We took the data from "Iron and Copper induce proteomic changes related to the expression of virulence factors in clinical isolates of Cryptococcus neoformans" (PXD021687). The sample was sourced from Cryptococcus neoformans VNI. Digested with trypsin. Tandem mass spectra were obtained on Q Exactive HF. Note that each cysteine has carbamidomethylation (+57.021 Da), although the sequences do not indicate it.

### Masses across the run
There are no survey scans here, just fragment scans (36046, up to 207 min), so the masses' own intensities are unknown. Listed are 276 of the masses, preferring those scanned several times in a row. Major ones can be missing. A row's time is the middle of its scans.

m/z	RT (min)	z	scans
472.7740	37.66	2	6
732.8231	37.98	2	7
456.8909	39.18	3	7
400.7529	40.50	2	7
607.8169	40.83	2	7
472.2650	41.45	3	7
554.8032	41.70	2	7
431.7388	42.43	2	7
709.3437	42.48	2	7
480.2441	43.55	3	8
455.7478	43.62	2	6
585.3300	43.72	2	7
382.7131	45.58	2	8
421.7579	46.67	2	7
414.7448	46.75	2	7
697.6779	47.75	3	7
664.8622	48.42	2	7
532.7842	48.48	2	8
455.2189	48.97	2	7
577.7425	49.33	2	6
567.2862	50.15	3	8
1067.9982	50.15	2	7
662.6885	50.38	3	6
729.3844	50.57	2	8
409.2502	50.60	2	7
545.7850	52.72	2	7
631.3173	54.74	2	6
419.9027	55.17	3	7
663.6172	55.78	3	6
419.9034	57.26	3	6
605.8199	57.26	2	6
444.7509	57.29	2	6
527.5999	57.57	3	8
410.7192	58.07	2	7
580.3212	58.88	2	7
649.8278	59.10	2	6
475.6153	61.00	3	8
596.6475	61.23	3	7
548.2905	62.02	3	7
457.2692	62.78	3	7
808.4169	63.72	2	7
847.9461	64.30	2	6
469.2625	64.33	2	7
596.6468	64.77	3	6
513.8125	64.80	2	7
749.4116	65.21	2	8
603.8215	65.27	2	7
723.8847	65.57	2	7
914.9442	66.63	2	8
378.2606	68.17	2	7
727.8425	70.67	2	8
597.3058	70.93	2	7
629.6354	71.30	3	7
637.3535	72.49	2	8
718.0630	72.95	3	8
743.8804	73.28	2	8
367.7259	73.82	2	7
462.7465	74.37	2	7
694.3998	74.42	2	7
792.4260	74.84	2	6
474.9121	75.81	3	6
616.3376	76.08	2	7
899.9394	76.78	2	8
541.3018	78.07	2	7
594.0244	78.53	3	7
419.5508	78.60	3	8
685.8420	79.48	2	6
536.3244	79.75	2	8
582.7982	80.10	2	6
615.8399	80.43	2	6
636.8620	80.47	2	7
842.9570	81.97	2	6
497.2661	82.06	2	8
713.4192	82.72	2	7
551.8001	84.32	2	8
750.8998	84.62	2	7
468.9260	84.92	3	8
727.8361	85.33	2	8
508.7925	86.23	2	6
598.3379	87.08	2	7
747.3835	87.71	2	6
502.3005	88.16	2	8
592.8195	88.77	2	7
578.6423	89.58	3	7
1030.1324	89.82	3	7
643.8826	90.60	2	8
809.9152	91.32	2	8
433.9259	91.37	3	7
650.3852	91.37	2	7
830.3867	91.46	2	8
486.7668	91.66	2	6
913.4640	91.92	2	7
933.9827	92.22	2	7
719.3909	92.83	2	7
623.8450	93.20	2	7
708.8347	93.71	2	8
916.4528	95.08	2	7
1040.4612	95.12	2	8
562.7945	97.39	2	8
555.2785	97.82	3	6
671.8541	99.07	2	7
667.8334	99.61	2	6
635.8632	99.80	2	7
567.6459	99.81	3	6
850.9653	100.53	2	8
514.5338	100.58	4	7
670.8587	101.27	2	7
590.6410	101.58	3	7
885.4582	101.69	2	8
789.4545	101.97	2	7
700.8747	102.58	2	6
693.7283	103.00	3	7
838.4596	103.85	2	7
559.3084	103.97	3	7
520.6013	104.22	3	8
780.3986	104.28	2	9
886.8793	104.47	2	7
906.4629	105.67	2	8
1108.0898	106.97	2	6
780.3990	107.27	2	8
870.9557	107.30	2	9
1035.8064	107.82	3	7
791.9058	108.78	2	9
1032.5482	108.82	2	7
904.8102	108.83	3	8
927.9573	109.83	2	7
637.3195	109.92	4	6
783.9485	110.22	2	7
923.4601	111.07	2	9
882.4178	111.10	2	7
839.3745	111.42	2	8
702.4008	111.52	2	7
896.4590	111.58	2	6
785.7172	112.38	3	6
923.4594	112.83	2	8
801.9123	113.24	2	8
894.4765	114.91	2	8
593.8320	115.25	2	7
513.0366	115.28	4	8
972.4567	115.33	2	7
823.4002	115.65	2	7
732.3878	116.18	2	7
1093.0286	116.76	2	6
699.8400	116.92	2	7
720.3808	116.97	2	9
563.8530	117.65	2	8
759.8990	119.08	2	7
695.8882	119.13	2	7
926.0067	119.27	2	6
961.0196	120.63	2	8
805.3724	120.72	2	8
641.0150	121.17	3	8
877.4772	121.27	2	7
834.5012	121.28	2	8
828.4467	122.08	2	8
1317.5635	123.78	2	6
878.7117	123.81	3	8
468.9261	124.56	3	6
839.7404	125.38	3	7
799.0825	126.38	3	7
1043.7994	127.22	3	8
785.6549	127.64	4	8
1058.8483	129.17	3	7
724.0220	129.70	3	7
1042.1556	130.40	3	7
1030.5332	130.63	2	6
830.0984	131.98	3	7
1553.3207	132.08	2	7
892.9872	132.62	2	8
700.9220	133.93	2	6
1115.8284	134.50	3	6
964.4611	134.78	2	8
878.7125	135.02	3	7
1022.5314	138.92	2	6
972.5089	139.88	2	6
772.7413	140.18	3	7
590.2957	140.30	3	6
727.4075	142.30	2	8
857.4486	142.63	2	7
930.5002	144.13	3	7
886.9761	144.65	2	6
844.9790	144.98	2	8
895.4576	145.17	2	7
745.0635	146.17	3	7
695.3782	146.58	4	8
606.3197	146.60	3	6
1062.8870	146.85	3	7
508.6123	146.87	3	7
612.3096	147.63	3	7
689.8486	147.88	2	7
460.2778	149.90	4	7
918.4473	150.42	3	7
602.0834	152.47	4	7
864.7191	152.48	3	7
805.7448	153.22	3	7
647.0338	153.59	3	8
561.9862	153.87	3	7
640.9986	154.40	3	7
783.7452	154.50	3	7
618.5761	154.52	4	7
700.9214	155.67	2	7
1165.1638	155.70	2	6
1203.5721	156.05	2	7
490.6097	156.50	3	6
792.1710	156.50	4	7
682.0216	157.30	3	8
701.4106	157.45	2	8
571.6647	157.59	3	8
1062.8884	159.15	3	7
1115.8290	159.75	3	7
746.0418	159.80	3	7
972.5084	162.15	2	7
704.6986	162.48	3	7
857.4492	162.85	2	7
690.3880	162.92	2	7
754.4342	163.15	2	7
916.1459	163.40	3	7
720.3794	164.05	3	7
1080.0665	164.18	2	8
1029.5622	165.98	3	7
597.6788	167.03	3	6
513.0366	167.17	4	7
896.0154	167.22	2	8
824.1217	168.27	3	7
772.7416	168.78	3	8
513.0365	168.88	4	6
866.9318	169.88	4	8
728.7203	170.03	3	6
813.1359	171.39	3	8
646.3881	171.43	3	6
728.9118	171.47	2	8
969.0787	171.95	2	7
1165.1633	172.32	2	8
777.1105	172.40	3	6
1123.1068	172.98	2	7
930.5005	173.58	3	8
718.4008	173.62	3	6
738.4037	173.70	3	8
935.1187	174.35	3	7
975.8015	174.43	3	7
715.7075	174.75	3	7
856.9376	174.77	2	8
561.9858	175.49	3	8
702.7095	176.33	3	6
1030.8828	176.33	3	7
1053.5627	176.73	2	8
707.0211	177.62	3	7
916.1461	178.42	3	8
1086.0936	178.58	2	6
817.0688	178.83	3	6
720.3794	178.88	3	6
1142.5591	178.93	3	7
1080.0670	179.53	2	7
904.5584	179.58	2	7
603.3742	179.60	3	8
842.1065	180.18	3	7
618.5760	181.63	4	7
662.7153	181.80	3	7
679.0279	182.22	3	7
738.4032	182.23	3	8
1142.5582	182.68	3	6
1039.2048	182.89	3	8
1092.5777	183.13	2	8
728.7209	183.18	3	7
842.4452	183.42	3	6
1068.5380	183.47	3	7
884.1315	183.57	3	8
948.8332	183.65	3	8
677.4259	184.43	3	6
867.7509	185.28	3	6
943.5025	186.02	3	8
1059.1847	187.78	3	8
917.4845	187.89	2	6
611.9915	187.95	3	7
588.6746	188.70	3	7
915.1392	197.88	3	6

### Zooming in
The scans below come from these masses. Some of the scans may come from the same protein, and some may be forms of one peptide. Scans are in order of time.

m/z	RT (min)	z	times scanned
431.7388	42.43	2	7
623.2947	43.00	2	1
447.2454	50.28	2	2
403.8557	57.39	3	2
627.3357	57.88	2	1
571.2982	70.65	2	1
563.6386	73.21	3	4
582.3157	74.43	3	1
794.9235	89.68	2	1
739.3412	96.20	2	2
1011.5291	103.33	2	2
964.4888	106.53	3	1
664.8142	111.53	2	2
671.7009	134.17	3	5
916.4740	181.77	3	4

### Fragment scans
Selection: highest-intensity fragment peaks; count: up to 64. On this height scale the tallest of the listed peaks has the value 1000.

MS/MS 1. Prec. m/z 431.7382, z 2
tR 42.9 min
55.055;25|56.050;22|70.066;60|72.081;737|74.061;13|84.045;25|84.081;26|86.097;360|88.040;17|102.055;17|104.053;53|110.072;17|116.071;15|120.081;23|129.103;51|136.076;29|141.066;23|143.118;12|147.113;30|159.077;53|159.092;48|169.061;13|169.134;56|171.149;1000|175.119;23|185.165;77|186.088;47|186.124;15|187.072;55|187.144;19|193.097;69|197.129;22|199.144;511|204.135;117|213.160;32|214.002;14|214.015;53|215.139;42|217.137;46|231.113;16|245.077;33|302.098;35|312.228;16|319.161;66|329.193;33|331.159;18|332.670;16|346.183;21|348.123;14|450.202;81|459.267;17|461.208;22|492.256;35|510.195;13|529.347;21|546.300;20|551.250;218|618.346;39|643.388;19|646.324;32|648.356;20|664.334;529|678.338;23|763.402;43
Proposed sequence: VVITMDGK
Match confidence: 0.99
From: Cyanate hydratase (cyn1, J9VK01)
Identified fragments:
imm V 72.081
imm T 74.061
imm K-NH3 84.081
imm L/I 86.097
imm D 88.040
imm M 104.053
y1-H2O 129.103
y1 147.113
a2 171.149
VI-CO internal 185.165
y2-H2O 186.124
IT-CO internal 187.144
IT-H2O internal 197.129
b2 199.144
y2 204.135
VI internal 213.160
IT internal 215.139
b3 312.228
y3 319.161
y6(2+) 332.670
TMD internal 348.123
y4 450.202
ITMD internal 461.208
y5 551.250
y6-H2O 646.324
y6 664.334
y7 763.402

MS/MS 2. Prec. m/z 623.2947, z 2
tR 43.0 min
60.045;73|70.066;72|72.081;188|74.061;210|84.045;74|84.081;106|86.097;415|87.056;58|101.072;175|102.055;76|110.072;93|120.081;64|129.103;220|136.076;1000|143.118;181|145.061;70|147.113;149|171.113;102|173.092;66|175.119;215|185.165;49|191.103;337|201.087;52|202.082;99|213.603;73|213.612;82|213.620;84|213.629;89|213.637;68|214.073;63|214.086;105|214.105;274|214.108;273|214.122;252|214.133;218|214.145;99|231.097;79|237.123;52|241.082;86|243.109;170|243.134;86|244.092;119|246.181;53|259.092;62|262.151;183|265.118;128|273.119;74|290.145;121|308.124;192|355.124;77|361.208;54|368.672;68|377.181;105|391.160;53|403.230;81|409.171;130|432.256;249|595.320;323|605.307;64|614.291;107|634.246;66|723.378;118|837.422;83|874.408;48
Proposed sequence: SGYTNQYGLSR
Match confidence: 0.99
From: Aryl-alcohol dehydrogenase (CNAG_01952, J9VUK2)
Identified fragments:
a1 60.045
imm T 74.061
imm Q-NH3 84.045
imm L/I 86.097
imm N 87.056
imm Q 101.072
imm Y 136.076
b2 145.061
y1 175.119
y2 262.151
b3 308.124
b4-H2O 391.160
b4 409.171
y4 432.256
y5 595.320
precursor-H2O(2+) 614.291
b6-NH3 634.246
y6 723.378
y7 837.422

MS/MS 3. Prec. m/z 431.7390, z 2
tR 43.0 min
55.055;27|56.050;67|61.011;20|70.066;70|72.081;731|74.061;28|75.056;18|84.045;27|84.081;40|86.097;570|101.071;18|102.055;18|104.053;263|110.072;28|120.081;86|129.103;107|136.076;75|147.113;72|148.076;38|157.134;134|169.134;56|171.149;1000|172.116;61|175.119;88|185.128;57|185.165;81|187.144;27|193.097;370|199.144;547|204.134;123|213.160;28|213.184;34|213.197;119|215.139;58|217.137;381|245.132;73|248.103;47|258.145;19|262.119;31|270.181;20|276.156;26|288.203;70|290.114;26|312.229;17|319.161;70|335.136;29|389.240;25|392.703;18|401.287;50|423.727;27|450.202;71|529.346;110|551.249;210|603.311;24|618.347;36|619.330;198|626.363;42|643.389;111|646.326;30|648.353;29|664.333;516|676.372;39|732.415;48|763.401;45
Same precursor as scan 1 and at about the same time. The peaks in common include scan 1's b3, y1, y2, y3, y4, y5, y6 and y7.
Proposed sequence: VVITMDGK
Match confidence: 0.99
From: Cyanate hydratase (cyn1, J9VK01)
Identified fragments:
imm V 72.081
imm T 74.061
imm K-NH3 84.081
imm L/I 86.097
imm M 104.053
y1-H2O 129.103
y1 147.113
a2 171.149
VI-CO internal 185.165
IT-CO internal 187.144
b2 199.144
y2 204.134
VI internal 213.160
IT internal 215.139
b3 312.229
y3 319.161
y4 450.202
y5 551.249
y6-H2O 646.326
y6 664.333
y7 763.401

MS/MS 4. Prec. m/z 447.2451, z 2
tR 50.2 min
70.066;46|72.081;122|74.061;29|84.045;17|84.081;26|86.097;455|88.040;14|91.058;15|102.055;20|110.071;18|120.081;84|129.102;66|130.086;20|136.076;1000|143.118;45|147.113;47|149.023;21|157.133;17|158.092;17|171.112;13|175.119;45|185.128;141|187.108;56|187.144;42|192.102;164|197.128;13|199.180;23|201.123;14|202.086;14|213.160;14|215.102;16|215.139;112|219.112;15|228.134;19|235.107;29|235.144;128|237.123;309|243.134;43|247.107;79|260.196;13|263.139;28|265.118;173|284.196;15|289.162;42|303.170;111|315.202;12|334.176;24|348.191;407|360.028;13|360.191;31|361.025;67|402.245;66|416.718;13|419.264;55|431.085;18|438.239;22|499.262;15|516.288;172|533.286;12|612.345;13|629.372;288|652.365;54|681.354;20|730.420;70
Proposed sequence: YTLNLNR
Match confidence: 0.99
From: Protein ROT1 (CNAG_04171, J9VR46)
Identified fragments:
imm T 74.061
imm L/I 86.097
imm Y 136.076
y1-NH3 158.092
y1 175.119
TL-CO internal 187.144
TL-H2O internal 197.128
TL internal 215.139
LN internal 228.134
a2 237.123
b2-H2O 247.107
b2 265.118
y2 289.162
b3-H2O 360.191
y3 402.245
precursor-H2O(2+) 438.239
y4-NH3 499.262
y4 516.288
y5-NH3 612.345
y5 629.372
y6 730.420

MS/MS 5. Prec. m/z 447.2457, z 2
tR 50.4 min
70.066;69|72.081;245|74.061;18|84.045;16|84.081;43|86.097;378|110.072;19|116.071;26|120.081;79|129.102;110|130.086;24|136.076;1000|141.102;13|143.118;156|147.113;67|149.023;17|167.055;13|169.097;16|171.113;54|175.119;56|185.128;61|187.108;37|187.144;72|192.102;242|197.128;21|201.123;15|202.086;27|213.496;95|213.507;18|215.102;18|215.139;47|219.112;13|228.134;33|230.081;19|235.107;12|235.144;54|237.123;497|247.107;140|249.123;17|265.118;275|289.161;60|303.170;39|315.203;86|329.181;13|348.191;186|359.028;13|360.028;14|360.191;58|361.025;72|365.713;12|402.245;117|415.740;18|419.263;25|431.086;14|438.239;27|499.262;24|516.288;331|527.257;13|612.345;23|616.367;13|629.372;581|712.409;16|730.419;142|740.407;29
The same precursor as scan 4 and at about the same time. Recurring here: that scan's b2, y1, y2, y3, y4, y5 and y6.
Proposed sequence: YTLNLNR
Match confidence: 0.99
From: Protein ROT1 (CNAG_04171, J9VR46)
Identified fragments:
imm T 74.061
imm L/I 86.097
imm Y 136.076
y1 175.119
TL-CO internal 187.144
TL-H2O internal 197.128
TL internal 215.139
LN internal 228.134
a2 237.123
b2-H2O 247.107
b2 265.118
y2 289.161
TLN internal 329.181
b3-H2O 360.191
y6(2+) 365.713
y3 402.245
precursor-H2O(2+) 438.239
y4-NH3 499.262
y4 516.288
y5-NH3 612.345
y5 629.372
y6-H2O 712.409
y6 730.419

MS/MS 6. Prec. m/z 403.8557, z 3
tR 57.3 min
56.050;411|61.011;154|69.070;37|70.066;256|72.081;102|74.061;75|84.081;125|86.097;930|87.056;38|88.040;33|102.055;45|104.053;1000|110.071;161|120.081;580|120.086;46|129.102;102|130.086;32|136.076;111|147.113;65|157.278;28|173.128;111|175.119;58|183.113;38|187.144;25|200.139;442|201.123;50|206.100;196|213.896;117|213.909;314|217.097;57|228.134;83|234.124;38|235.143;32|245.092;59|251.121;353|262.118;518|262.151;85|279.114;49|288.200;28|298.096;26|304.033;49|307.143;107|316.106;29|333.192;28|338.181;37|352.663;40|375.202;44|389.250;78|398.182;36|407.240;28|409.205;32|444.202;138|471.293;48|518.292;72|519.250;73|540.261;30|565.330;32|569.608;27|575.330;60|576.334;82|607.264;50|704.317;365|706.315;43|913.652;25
Proposed sequence: MFNLPYHCK
Match confidence: 0.99
From: Cyanate hydratase (cyn1, J9VK01)
Identified fragments:
imm P 70.066
y1(2+) 74.061
imm K-NH3 84.081
imm L/I 86.097
imm N 87.056
imm M 104.053
imm H 110.071
imm F 120.081
y1-H2O 129.102
y1-NH3 130.086
imm Y 136.076
y1 147.113
NL-CO internal 200.139
NL internal 228.134
FN-CO internal 234.124
a2 251.121
FN internal 262.118
b2 279.114
HC internal 298.096
y2 307.143
y5(2+) 352.663
FNL internal 375.202
precursor-NH3(3+) 398.182
y6(2+) 409.205
y3 444.202
y4 607.264
y5 704.317
Looks chimeric with: IHVGPAIETLR (3+), giving y1 175.119, y2 288.200, y3 389.250, b4 407.240, y4 518.292, b6 575.330

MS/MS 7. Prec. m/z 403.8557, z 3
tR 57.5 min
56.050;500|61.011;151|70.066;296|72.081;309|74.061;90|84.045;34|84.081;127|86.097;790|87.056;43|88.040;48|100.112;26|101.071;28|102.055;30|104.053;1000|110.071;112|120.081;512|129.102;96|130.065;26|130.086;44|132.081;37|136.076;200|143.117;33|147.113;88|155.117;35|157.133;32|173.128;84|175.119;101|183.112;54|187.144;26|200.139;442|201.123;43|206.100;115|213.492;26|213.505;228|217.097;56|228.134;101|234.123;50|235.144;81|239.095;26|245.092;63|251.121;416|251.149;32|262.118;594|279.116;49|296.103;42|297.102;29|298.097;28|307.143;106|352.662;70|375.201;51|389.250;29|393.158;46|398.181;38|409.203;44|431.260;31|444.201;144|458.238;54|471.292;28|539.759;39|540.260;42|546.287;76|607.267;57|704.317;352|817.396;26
Same precursor as scan 6 and at about the same time. The peaks in common include that scan's y1, y1(2+), y2, y3, y4, y5, y5(2+) and y6(2+).
Proposed sequence: MFNLPYHCK
Match confidence: 0.99
From: Cyanate hydratase (cyn1, J9VK01)
Identified fragments:
imm P 70.066
y1(2+) 74.061
imm K-NH3 84.081
imm L/I 86.097
imm N 87.056
imm M 104.053
imm H 110.071
imm F 120.081
y1-H2O 129.102
y1-NH3 130.086
imm Y 136.076
y1 147.113
NL-CO internal 200.139
NL internal 228.134
FN-CO internal 234.123
a2 251.121
FN internal 262.118
b2 279.116
HC internal 298.097
y2 307.143
y5(2+) 352.662
FNL internal 375.201
b3 393.158
precursor-NH3(3+) 398.181
y6(2+) 409.203
y3 444.201
y8(2+) 539.759
y8(2+) 13C 540.260
y4 607.267
y5 704.317
y6 817.396

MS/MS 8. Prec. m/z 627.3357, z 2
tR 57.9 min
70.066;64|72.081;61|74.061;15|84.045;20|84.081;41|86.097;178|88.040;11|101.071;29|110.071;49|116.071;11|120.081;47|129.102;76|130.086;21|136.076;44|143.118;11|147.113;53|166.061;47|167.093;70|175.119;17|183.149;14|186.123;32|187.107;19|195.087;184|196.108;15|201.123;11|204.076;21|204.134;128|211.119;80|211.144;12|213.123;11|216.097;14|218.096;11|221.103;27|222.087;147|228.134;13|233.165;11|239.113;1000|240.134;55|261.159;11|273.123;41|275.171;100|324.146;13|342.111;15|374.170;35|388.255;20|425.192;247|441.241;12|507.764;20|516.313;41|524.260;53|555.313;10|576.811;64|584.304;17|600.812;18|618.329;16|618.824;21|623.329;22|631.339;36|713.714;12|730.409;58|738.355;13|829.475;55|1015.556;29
Proposed sequence: THWVVDQIAGK
Match confidence: 0.99
From: F-actin capping protein (CNAG_03967, J9VGG0)
Identified fragments:
imm V 72.081
a1 74.061
imm Q-NH3 84.045
imm K-NH3 84.081
imm L/I 86.097
imm D 88.040
imm Q 101.071
imm H 110.071
y1-H2O 129.102
y1-NH3 130.086
y1 147.113
y2-H2O 186.123
y2-NH3 187.107
y2 204.134
a2 211.119
b2-H2O 221.103
b2 239.113
y3 275.171
HW internal 324.146
y4 388.255
b3 425.192
y5 516.313
b4 524.260
y10(2+) 576.811
precursor-H2O(2+) 618.329
precursor-NH3(2+) 618.824
b5 623.329
y6 631.339
y7 730.409
b6 738.355
y8 829.475
y9 1015.556

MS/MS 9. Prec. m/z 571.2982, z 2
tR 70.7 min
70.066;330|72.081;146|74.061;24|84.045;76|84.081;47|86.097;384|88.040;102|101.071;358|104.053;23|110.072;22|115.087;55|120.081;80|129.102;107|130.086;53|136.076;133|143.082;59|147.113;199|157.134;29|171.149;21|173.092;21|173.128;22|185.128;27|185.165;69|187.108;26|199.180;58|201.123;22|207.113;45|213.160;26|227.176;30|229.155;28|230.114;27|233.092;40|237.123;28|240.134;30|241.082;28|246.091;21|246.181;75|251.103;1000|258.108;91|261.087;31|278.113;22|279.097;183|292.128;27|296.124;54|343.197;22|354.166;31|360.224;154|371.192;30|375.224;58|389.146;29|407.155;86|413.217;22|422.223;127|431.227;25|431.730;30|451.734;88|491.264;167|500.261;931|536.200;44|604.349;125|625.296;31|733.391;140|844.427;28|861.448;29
Proposed sequence: AAPPAFPDLDK
Match confidence: 0.90
From: Aryl-alcohol dehydrogenase (CNAG_01952, J9VUK2)
Identified fragments:
imm P 70.066
imm K-NH3 84.081
imm L/I 86.097
imm D 88.040
a2 115.087
imm F 120.081
y1-H2O 129.102
y1-NH3 130.086
b2 143.082
y1 147.113
b3 240.134
y3 375.224
PPAF internal 413.217
y8(2+) 451.734
y9(2+) 500.261
PPAFPD internal 625.296

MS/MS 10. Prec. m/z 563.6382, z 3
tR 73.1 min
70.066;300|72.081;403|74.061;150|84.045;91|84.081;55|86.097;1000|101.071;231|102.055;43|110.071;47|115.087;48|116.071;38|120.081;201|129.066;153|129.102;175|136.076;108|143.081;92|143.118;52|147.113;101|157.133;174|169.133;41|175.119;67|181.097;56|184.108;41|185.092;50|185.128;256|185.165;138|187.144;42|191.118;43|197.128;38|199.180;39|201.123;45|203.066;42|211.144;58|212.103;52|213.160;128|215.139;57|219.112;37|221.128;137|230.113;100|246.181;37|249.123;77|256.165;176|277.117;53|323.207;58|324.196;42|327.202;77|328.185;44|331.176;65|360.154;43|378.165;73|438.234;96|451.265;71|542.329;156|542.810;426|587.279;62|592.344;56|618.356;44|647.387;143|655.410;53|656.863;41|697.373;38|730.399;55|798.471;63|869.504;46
Proposed sequence: GATFEVPPKDPVLYR
Match confidence: 0.99
From: Cyanate hydratase (cyn1, J9VK01)
Identified fragments:
imm P 70.066
imm V 72.081
imm T 74.061
imm E-H2O 84.045
imm K-NH3 84.081
imm L/I 86.097
a2 101.071
imm E 102.055
imm F 120.081
b2 129.066
imm Y 136.076
VP-CO internal 169.133
y1 175.119
VL-CO internal 185.165
VP internal 197.128
b3-H2O 212.103
VL internal 213.160
TF-CO internal 221.128
b3 230.113
TF internal 249.123
FE internal 277.117
PPK internal 323.207
y5(2+) 324.196
TFE-H2O internal 360.154
TFE internal 378.165
PPKD internal 438.234
y3 451.265
y9(2+) 542.810
b6-H2O 587.279
y10(2+) 592.344
y5 647.387
y11(2+) 656.863
y12(2+) 730.399

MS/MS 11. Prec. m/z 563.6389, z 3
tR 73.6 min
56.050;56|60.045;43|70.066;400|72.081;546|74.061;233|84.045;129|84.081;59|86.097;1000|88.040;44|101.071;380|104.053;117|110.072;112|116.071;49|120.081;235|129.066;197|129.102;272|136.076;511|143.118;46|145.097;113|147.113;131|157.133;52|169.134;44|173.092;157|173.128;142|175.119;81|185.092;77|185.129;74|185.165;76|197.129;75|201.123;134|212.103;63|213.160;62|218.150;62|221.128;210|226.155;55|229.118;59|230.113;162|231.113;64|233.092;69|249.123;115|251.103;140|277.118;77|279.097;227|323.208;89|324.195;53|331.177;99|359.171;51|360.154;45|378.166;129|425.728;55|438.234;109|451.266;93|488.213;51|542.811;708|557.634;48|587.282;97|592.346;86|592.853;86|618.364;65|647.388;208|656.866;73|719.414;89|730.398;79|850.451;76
Same precursor as scan 10. The peaks in common include that scan's y1, y3, y5, y5(2+), y9(2+), y10(2+), y11(2+) and y12(2+).
Proposed sequence: GATFEVPPKDPVLYR
Match confidence: 0.99
From: Cyanate hydratase (cyn1, J9VK01)
Identified fragments:
imm P 70.066
imm V 72.081
imm T 74.061
imm E-H2O 84.045
imm K-NH3 84.081
imm L/I 86.097
imm D 88.040
a2 101.071
imm F 120.081
b2 129.066
imm Y 136.076
AT-CO internal 145.097
VP-CO internal 169.134
AT internal 173.092
y1 175.119
VL-CO internal 185.165
VP internal 197.129
EV-CO internal 201.123
b3-H2O 212.103
VL internal 213.160
TF-CO internal 221.128
PK internal 226.155
EV internal 229.118
b3 230.113
TF-H2O internal 231.113
TF internal 249.123
FE internal 277.118
PPK internal 323.208
y5(2+) 324.195
b4-H2O 359.171
TFE-H2O internal 360.154
TFE internal 378.166
PPKD internal 438.234
y3 451.266
b5-H2O 488.213
y9(2+) 542.811
precursor-H2O(3+) 557.634
b6-H2O 587.282
y10(2+) 592.346
y10(2+) 13C 592.853
y5 647.388
y11(2+) 656.866
y12(2+) 730.398

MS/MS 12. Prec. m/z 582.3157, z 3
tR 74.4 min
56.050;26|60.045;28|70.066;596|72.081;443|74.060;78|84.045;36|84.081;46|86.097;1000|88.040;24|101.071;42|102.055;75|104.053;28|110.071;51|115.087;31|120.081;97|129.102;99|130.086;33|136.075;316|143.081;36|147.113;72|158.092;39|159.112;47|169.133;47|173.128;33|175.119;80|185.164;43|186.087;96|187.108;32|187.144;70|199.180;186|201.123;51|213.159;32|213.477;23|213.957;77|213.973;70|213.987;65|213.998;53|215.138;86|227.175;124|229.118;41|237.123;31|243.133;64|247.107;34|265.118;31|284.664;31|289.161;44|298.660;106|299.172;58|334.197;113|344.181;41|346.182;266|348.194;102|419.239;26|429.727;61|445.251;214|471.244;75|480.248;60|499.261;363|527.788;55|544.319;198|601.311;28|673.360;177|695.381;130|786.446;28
Proposed sequence: RVENPVYTLEVVGNR
Match confidence: 0.99
From: F-actin capping protein (CNAG_03967, J9VGG0)
Identified fragments:
imm P 70.066
imm V 72.081
imm T 74.060
imm E-H2O 84.045
imm L/I 86.097
imm E 102.055
b2-NH3(2+) 120.081
imm Y 136.075
y1-NH3 158.092
y1 175.119
TL-CO internal 187.144
VE-CO internal 201.123
TL internal 215.138
VE internal 229.118
YT-CO internal 237.123
LE internal 243.133
YT-H2O internal 247.107
YT internal 265.118
y2 289.161
b5(2+) 298.660
TLE internal 344.181
y3 346.182
b6(2+) 348.194
b7(2+) 429.727
y4 445.251
b8-H2O(2+) 471.244
b8(2+) 480.248
b4 499.261
b9-H2O(2+) 527.788
y5 544.319
b10(2+) 601.311
y6 673.360
b6 695.381
y7 786.446

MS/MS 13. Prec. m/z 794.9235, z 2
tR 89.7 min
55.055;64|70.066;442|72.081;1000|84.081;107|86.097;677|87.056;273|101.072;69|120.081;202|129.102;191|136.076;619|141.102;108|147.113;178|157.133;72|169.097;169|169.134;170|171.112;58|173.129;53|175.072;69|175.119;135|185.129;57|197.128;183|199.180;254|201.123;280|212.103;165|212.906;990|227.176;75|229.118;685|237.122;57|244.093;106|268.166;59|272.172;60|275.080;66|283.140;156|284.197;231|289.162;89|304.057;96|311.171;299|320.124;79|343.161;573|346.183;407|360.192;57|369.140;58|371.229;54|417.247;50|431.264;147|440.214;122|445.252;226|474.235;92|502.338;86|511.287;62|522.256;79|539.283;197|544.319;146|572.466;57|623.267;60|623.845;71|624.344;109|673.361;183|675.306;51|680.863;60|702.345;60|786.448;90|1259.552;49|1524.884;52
Compared with scan 12, the neutral mass is about 156.09 Da lighter. Shared peaks include that scan's y1, y2, y3, y4, y5, y6 and y7. Shifted by that mass: that scan's b4 to 343.161 (b3 here), b6 to 539.283 (b5 here).
Proposed sequence: VENPVYTLEVVGNR
Match confidence: 0.99
From: F-actin capping protein (CNAG_03967, J9VGG0)
Identified fragments:
imm P 70.066
imm V 72.081
imm L/I 86.097
imm N 87.056
imm Y 136.076
PV-CO internal 169.134
y1 175.119
PV internal 197.128
a2 201.123
NP internal 212.103
b2 229.118
EN internal 244.093
y2 289.162
NPV internal 311.171
b3 343.161
y3 346.183
PVY internal 360.192
b4 440.214
y4 445.252
NPVY internal 474.235
a5 511.287
b5-NH3 522.256
b5 539.283
y5 544.319
y11(2+) 623.845
y11(2+) 13C 624.344
y6 673.361
y12(2+) 680.863
b6 702.345
y7 786.448

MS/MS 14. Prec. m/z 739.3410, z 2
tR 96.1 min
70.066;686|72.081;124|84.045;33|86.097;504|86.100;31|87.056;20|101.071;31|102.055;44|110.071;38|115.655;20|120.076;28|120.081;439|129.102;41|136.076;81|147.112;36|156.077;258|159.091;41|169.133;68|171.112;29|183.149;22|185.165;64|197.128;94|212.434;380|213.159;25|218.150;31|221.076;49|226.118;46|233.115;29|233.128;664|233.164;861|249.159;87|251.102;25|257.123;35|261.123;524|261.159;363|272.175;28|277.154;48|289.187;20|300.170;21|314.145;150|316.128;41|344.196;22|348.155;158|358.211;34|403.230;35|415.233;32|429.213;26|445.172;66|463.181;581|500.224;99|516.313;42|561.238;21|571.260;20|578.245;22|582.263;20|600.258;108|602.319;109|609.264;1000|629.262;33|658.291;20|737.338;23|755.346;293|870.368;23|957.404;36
Proposed sequence: FLPYSDPSAWGTH
Match confidence: 0.99
From: Cyanate hydratase (cyn1, J9VK01)
Identified fragments:
imm P 70.066
imm L/I 86.097
imm H 110.071
imm F 120.081
imm Y 136.076
y1 156.077
imm W 159.091
PY-CO internal 233.128
a2 233.164
YS internal 251.102
y2 257.123
PY internal 261.123
b2 261.159
y3 314.145
PYS internal 348.155
b3 358.211
PYSD internal 463.181
y4 500.224
y5 571.260
y11-H2O(2+) 600.258
y11(2+) 609.264
y6 658.291
y7-H2O 737.338
y7 755.346
y8 870.368
y9 957.404

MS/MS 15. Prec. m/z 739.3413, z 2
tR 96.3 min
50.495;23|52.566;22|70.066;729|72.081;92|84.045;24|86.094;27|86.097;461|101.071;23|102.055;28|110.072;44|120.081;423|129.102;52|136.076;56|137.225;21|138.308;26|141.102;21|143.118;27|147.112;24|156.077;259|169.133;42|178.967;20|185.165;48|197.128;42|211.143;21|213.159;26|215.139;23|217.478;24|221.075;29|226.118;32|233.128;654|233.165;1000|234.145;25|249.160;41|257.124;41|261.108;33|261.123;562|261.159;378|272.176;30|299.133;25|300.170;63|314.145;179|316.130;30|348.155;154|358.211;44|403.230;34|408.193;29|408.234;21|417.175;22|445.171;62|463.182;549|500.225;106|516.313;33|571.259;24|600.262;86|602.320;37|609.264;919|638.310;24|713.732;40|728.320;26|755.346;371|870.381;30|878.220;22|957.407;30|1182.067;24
Same precursor as scan 14 and at about the same time. Shared peaks include that scan's y2, y3, y4, y5, y7, y8, y9 and y11(2+).
Proposed sequence: FLPYSDPSAWGTH
Match confidence: 0.99
From: Cyanate hydratase (cyn1, J9VK01)
Identified fragments:
imm P 70.066
imm L/I 86.097
imm H 110.072
imm F 120.081
imm Y 136.076
y1 156.077
LP internal 211.143
PY-CO internal 233.128
a2 233.165
y2 257.124
PY internal 261.123
b2 261.159
y3 314.145
PYS internal 348.155
b3 358.211
PYSD internal 463.182
y4 500.225
y5 571.259
y11-H2O(2+) 600.262
y11(2+) 609.264
y7 755.346
y8 870.381
y9 957.407

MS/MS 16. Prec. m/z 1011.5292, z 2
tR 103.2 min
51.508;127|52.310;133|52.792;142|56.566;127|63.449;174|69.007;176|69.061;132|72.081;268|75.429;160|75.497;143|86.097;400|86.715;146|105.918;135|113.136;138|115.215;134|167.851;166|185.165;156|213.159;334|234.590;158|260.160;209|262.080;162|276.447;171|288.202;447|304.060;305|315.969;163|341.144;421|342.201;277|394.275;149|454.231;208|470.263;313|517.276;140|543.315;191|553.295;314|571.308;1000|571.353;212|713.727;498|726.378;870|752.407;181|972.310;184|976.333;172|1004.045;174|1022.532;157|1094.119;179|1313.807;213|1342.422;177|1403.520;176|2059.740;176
Proposed sequence: LVEQTPPGEINDVINDIR
Match confidence: 0.90
From: F-actin capping protein (CNAG_03967, J9VGG0)
Identified fragments:
imm V 72.081
imm L/I 86.097
a2 185.165
b2 213.159
y2 288.202
b3 342.201
b4 470.263
y4 517.276
a5 543.315
b5-H2O 553.295
b5 571.308
y13(2+) 726.378

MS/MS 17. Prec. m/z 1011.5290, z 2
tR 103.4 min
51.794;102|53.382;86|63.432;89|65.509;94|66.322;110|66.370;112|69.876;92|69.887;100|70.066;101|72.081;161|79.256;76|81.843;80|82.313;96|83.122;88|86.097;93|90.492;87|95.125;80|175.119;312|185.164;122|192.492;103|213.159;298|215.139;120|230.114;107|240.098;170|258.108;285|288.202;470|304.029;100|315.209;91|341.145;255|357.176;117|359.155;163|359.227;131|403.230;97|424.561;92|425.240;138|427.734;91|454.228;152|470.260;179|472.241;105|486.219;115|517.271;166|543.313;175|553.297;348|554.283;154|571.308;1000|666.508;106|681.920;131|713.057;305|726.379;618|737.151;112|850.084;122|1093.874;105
Same precursor as scan 16 and at about the same time. The peaks in common include scan 16's b2, b4, b5, y2, y4 and y13(2+).
Proposed sequence: LVEQTPPGEINDVINDIR
Match confidence: 0.90
From: F-actin capping protein (CNAG_03967, J9VGG0)
Identified fragments:
imm P 70.066
imm V 72.081
imm L/I 86.097
y1 175.119
a2 185.164
b2 213.159
QT internal 230.114
EQ-H2O internal 240.098
EQ internal 258.108
y2 288.202
EQT-H2O internal 341.145
VEQ internal 357.176
EQT internal 359.155
y3 403.230
b4 470.260
y4 517.271
a5 543.313
b5-H2O 553.297
b5-NH3 554.283
b5 571.308
y13(2+) 726.379

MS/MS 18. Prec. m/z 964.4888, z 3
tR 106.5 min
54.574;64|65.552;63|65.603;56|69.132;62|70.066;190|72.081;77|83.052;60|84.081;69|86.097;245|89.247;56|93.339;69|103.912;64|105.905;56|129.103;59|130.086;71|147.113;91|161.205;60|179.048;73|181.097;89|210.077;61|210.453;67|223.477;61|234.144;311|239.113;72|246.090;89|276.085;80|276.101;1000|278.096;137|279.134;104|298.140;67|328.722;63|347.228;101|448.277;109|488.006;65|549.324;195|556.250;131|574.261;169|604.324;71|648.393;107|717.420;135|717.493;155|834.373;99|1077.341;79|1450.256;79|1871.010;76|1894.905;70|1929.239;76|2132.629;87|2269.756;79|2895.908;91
Proposed sequence: HTTSFPYPTEPNGSQSIASQIVTTISK
Match confidence: 0.90
From: F-actin capping protein (CNAG_03967, J9VGG0)
Identified fragments:
imm P 70.066
imm V 72.081
imm K-NH3 84.081
imm L/I 86.097
y1-H2O 129.103
y1-NH3 130.086
y1 147.113
y2 234.144
b2 239.113
y3 347.228
y4 448.277
y5 549.324
b5-H2O 556.250
b5 574.261
y6 648.393
b7 834.373

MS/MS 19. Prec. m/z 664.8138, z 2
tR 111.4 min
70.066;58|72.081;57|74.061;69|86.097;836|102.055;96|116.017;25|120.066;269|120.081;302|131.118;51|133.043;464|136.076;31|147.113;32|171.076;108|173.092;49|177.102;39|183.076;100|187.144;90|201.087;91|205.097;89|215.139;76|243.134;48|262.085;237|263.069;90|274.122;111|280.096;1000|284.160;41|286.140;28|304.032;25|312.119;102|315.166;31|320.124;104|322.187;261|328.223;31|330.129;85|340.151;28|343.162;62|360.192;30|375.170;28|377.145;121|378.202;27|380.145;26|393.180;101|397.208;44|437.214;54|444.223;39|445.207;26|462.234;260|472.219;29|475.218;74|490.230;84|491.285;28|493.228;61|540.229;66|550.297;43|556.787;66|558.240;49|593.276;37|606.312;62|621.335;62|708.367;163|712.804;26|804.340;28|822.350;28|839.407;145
Proposed sequence: FGDGIMSAIDFR
Match confidence: 0.90
From: Cyanate hydratase (cyn1, J9VK01)
Identified fragments:
imm L/I 86.097
imm F 120.081
a2 177.102
b2 205.097
DGI internal 286.140
b3 320.124
y2 322.187
GDGI internal 343.162
b4 377.145
y3 437.214
a5 462.234
b5-H2O 472.219
b5 490.230
y4 550.297
y5 621.335
y6 708.367
y7 839.407

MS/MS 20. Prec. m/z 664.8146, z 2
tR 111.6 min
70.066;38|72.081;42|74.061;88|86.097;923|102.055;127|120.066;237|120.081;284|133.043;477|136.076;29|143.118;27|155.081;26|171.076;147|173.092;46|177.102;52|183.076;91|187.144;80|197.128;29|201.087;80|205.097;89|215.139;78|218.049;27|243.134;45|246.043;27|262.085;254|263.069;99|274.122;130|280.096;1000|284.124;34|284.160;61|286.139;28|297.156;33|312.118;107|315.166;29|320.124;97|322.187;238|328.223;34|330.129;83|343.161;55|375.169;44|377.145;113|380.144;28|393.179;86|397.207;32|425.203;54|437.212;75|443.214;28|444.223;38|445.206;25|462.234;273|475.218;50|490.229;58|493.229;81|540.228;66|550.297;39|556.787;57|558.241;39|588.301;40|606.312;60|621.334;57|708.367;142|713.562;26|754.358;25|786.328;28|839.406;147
The same precursor as scan 19 and at about the same time. Recurring here: scan 19's b4, b5, y2, y3, y4, y5, y6 and y7.
Proposed sequence: FGDGIMSAIDFR
Match confidence: 0.90
From: Cyanate hydratase (cyn1, J9VK01)
Identified fragments:
imm L/I 86.097
imm F 120.081
a2 177.102
b2 205.097
DGI internal 286.139
b3 320.124
y2 322.187
GDGI internal 343.161
b4 377.145
y3 437.212
a5 462.234
b5 490.229
y4 550.297
y5 621.334
y6 708.367
y7 839.406

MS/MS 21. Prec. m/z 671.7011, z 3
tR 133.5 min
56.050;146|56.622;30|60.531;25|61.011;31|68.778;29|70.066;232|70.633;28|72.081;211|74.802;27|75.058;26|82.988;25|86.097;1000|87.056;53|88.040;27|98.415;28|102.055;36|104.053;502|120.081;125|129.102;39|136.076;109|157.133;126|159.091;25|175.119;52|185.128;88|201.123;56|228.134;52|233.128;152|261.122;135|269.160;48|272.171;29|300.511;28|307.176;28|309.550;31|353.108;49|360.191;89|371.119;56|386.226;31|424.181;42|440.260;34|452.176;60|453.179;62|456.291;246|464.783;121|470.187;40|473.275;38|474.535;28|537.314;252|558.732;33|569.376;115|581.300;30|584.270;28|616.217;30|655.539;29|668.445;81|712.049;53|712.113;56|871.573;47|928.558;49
Proposed sequence: AIINDDQALMPYVLPALR
Match confidence: 0.90
From: F-actin capping protein (CNAG_03967, J9VGG0)
Identified fragments:
imm P 70.066
imm V 72.081
imm L/I 86.097
imm N 87.056
imm D 88.040
imm M 104.053
imm Y 136.076
a2 157.133
y1 175.119
b2 185.128
IN internal 228.134
PY-CO internal 233.128
PY internal 261.122
PYV internal 360.191
y4 456.291
y8(2+) 464.783
PYVL internal 473.275
y5 569.376
y6 668.445
y8 928.558

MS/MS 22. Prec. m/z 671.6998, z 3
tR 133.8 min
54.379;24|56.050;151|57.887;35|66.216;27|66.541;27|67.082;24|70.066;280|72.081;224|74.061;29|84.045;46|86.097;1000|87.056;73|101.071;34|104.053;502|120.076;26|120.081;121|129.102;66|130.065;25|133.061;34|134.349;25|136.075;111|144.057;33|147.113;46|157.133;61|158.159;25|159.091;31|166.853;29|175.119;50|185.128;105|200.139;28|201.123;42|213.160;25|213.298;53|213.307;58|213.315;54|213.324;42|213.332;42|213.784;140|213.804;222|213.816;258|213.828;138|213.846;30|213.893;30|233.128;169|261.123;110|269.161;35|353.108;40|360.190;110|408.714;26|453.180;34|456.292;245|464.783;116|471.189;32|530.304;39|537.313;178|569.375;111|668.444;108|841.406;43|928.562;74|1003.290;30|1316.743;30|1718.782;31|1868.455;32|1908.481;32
The same precursor as scan 21 and at about the same time. Recurring here: scan 21's b2, y1, y4, y5, y6, y8 and y8(2+).
Proposed sequence: AIINDDQALMPYVLPALR
Match confidence: 0.90
From: F-actin capping protein (CNAG_03967, J9VGG0)
Identified fragments:
imm P 70.066
imm V 72.081
imm Q-NH3 84.045
imm L/I 86.097
imm N 87.056
imm Q 101.071
imm M 104.053
imm Y 136.075
a2 157.133
y1 175.119
b2 185.128
VL internal 213.160
PY-CO internal 233.128
PY internal 261.123
PYV internal 360.190
y4 456.292
y8(2+) 464.783
y9(2+) 530.304
y5 569.375
y6 668.444
b8 841.406
y8 928.562

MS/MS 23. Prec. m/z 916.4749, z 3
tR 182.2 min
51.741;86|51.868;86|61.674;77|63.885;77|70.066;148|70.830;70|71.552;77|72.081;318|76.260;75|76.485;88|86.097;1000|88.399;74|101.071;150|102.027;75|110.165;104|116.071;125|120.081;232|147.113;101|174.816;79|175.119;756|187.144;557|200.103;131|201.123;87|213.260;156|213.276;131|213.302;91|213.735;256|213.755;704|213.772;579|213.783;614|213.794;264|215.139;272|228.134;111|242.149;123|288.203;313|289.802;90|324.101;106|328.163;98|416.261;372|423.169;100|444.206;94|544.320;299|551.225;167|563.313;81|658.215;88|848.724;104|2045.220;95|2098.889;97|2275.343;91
Proposed sequence: unknown

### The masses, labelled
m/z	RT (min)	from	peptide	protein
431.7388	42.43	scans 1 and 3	VVITMDGK	cyn1
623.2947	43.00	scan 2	SGYTNQYGLSR	Aryl-alcohol dehydrogenase (J9VUK2)
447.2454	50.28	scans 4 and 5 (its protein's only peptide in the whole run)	YTLNLNR	Protein ROT1 (J9VR46) (rests on one peptide)
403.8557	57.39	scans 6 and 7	MFNLPYHCK	cyn1
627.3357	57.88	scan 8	THWVVDQIAGK	F-actin capping protein (J9VGG0)
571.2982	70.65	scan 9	AAPPAFPDLDK	Aryl-alcohol dehydrogenase (J9VUK2)
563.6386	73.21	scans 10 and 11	GATFEVPPKDPVLYR	cyn1
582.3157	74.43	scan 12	RVENPVYTLEVVGNR	F-actin capping protein (J9VGG0)
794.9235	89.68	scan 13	VENPVYTLEVVGNR	F-actin capping protein (J9VGG0)
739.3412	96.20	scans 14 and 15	FLPYSDPSAWGTH	cyn1
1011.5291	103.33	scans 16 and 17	LVEQTPPGEINDVINDIR	F-actin capping protein (J9VGG0)
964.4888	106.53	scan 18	HTTSFPYPTEPNGSQSIASQIVTTISK	F-actin capping protein (J9VGG0)
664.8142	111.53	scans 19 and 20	FGDGIMSAIDFR	cyn1
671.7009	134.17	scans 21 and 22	AIINDDQALMPYVLPALR	F-actin capping protein (J9VGG0)
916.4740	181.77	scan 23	unknown	-

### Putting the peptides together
- Scans 1, 3, 6, 7, 10, 11, 14, 15, 19 and 20: 5 peptides of Cyanate hydratase (cyn1, J9VK01). These scans cover residues 1-9, 104-118, 138-149 and 163-183 of its 183 residues.
- Scans 2 and 9: 2 peptides of Aryl-alcohol dehydrogenase (CNAG_01952, J9VUK2). These scans cover residues 105-126 of its 350 residues.
- Scans 8, 12, 13, 16, 17, 18, 21 and 22: 6 peptides of F-actin capping protein (CNAG_03967, J9VGG0). These scans cover residues 16-51, 308-322, 335-345 and 368-394 of its 448 residues.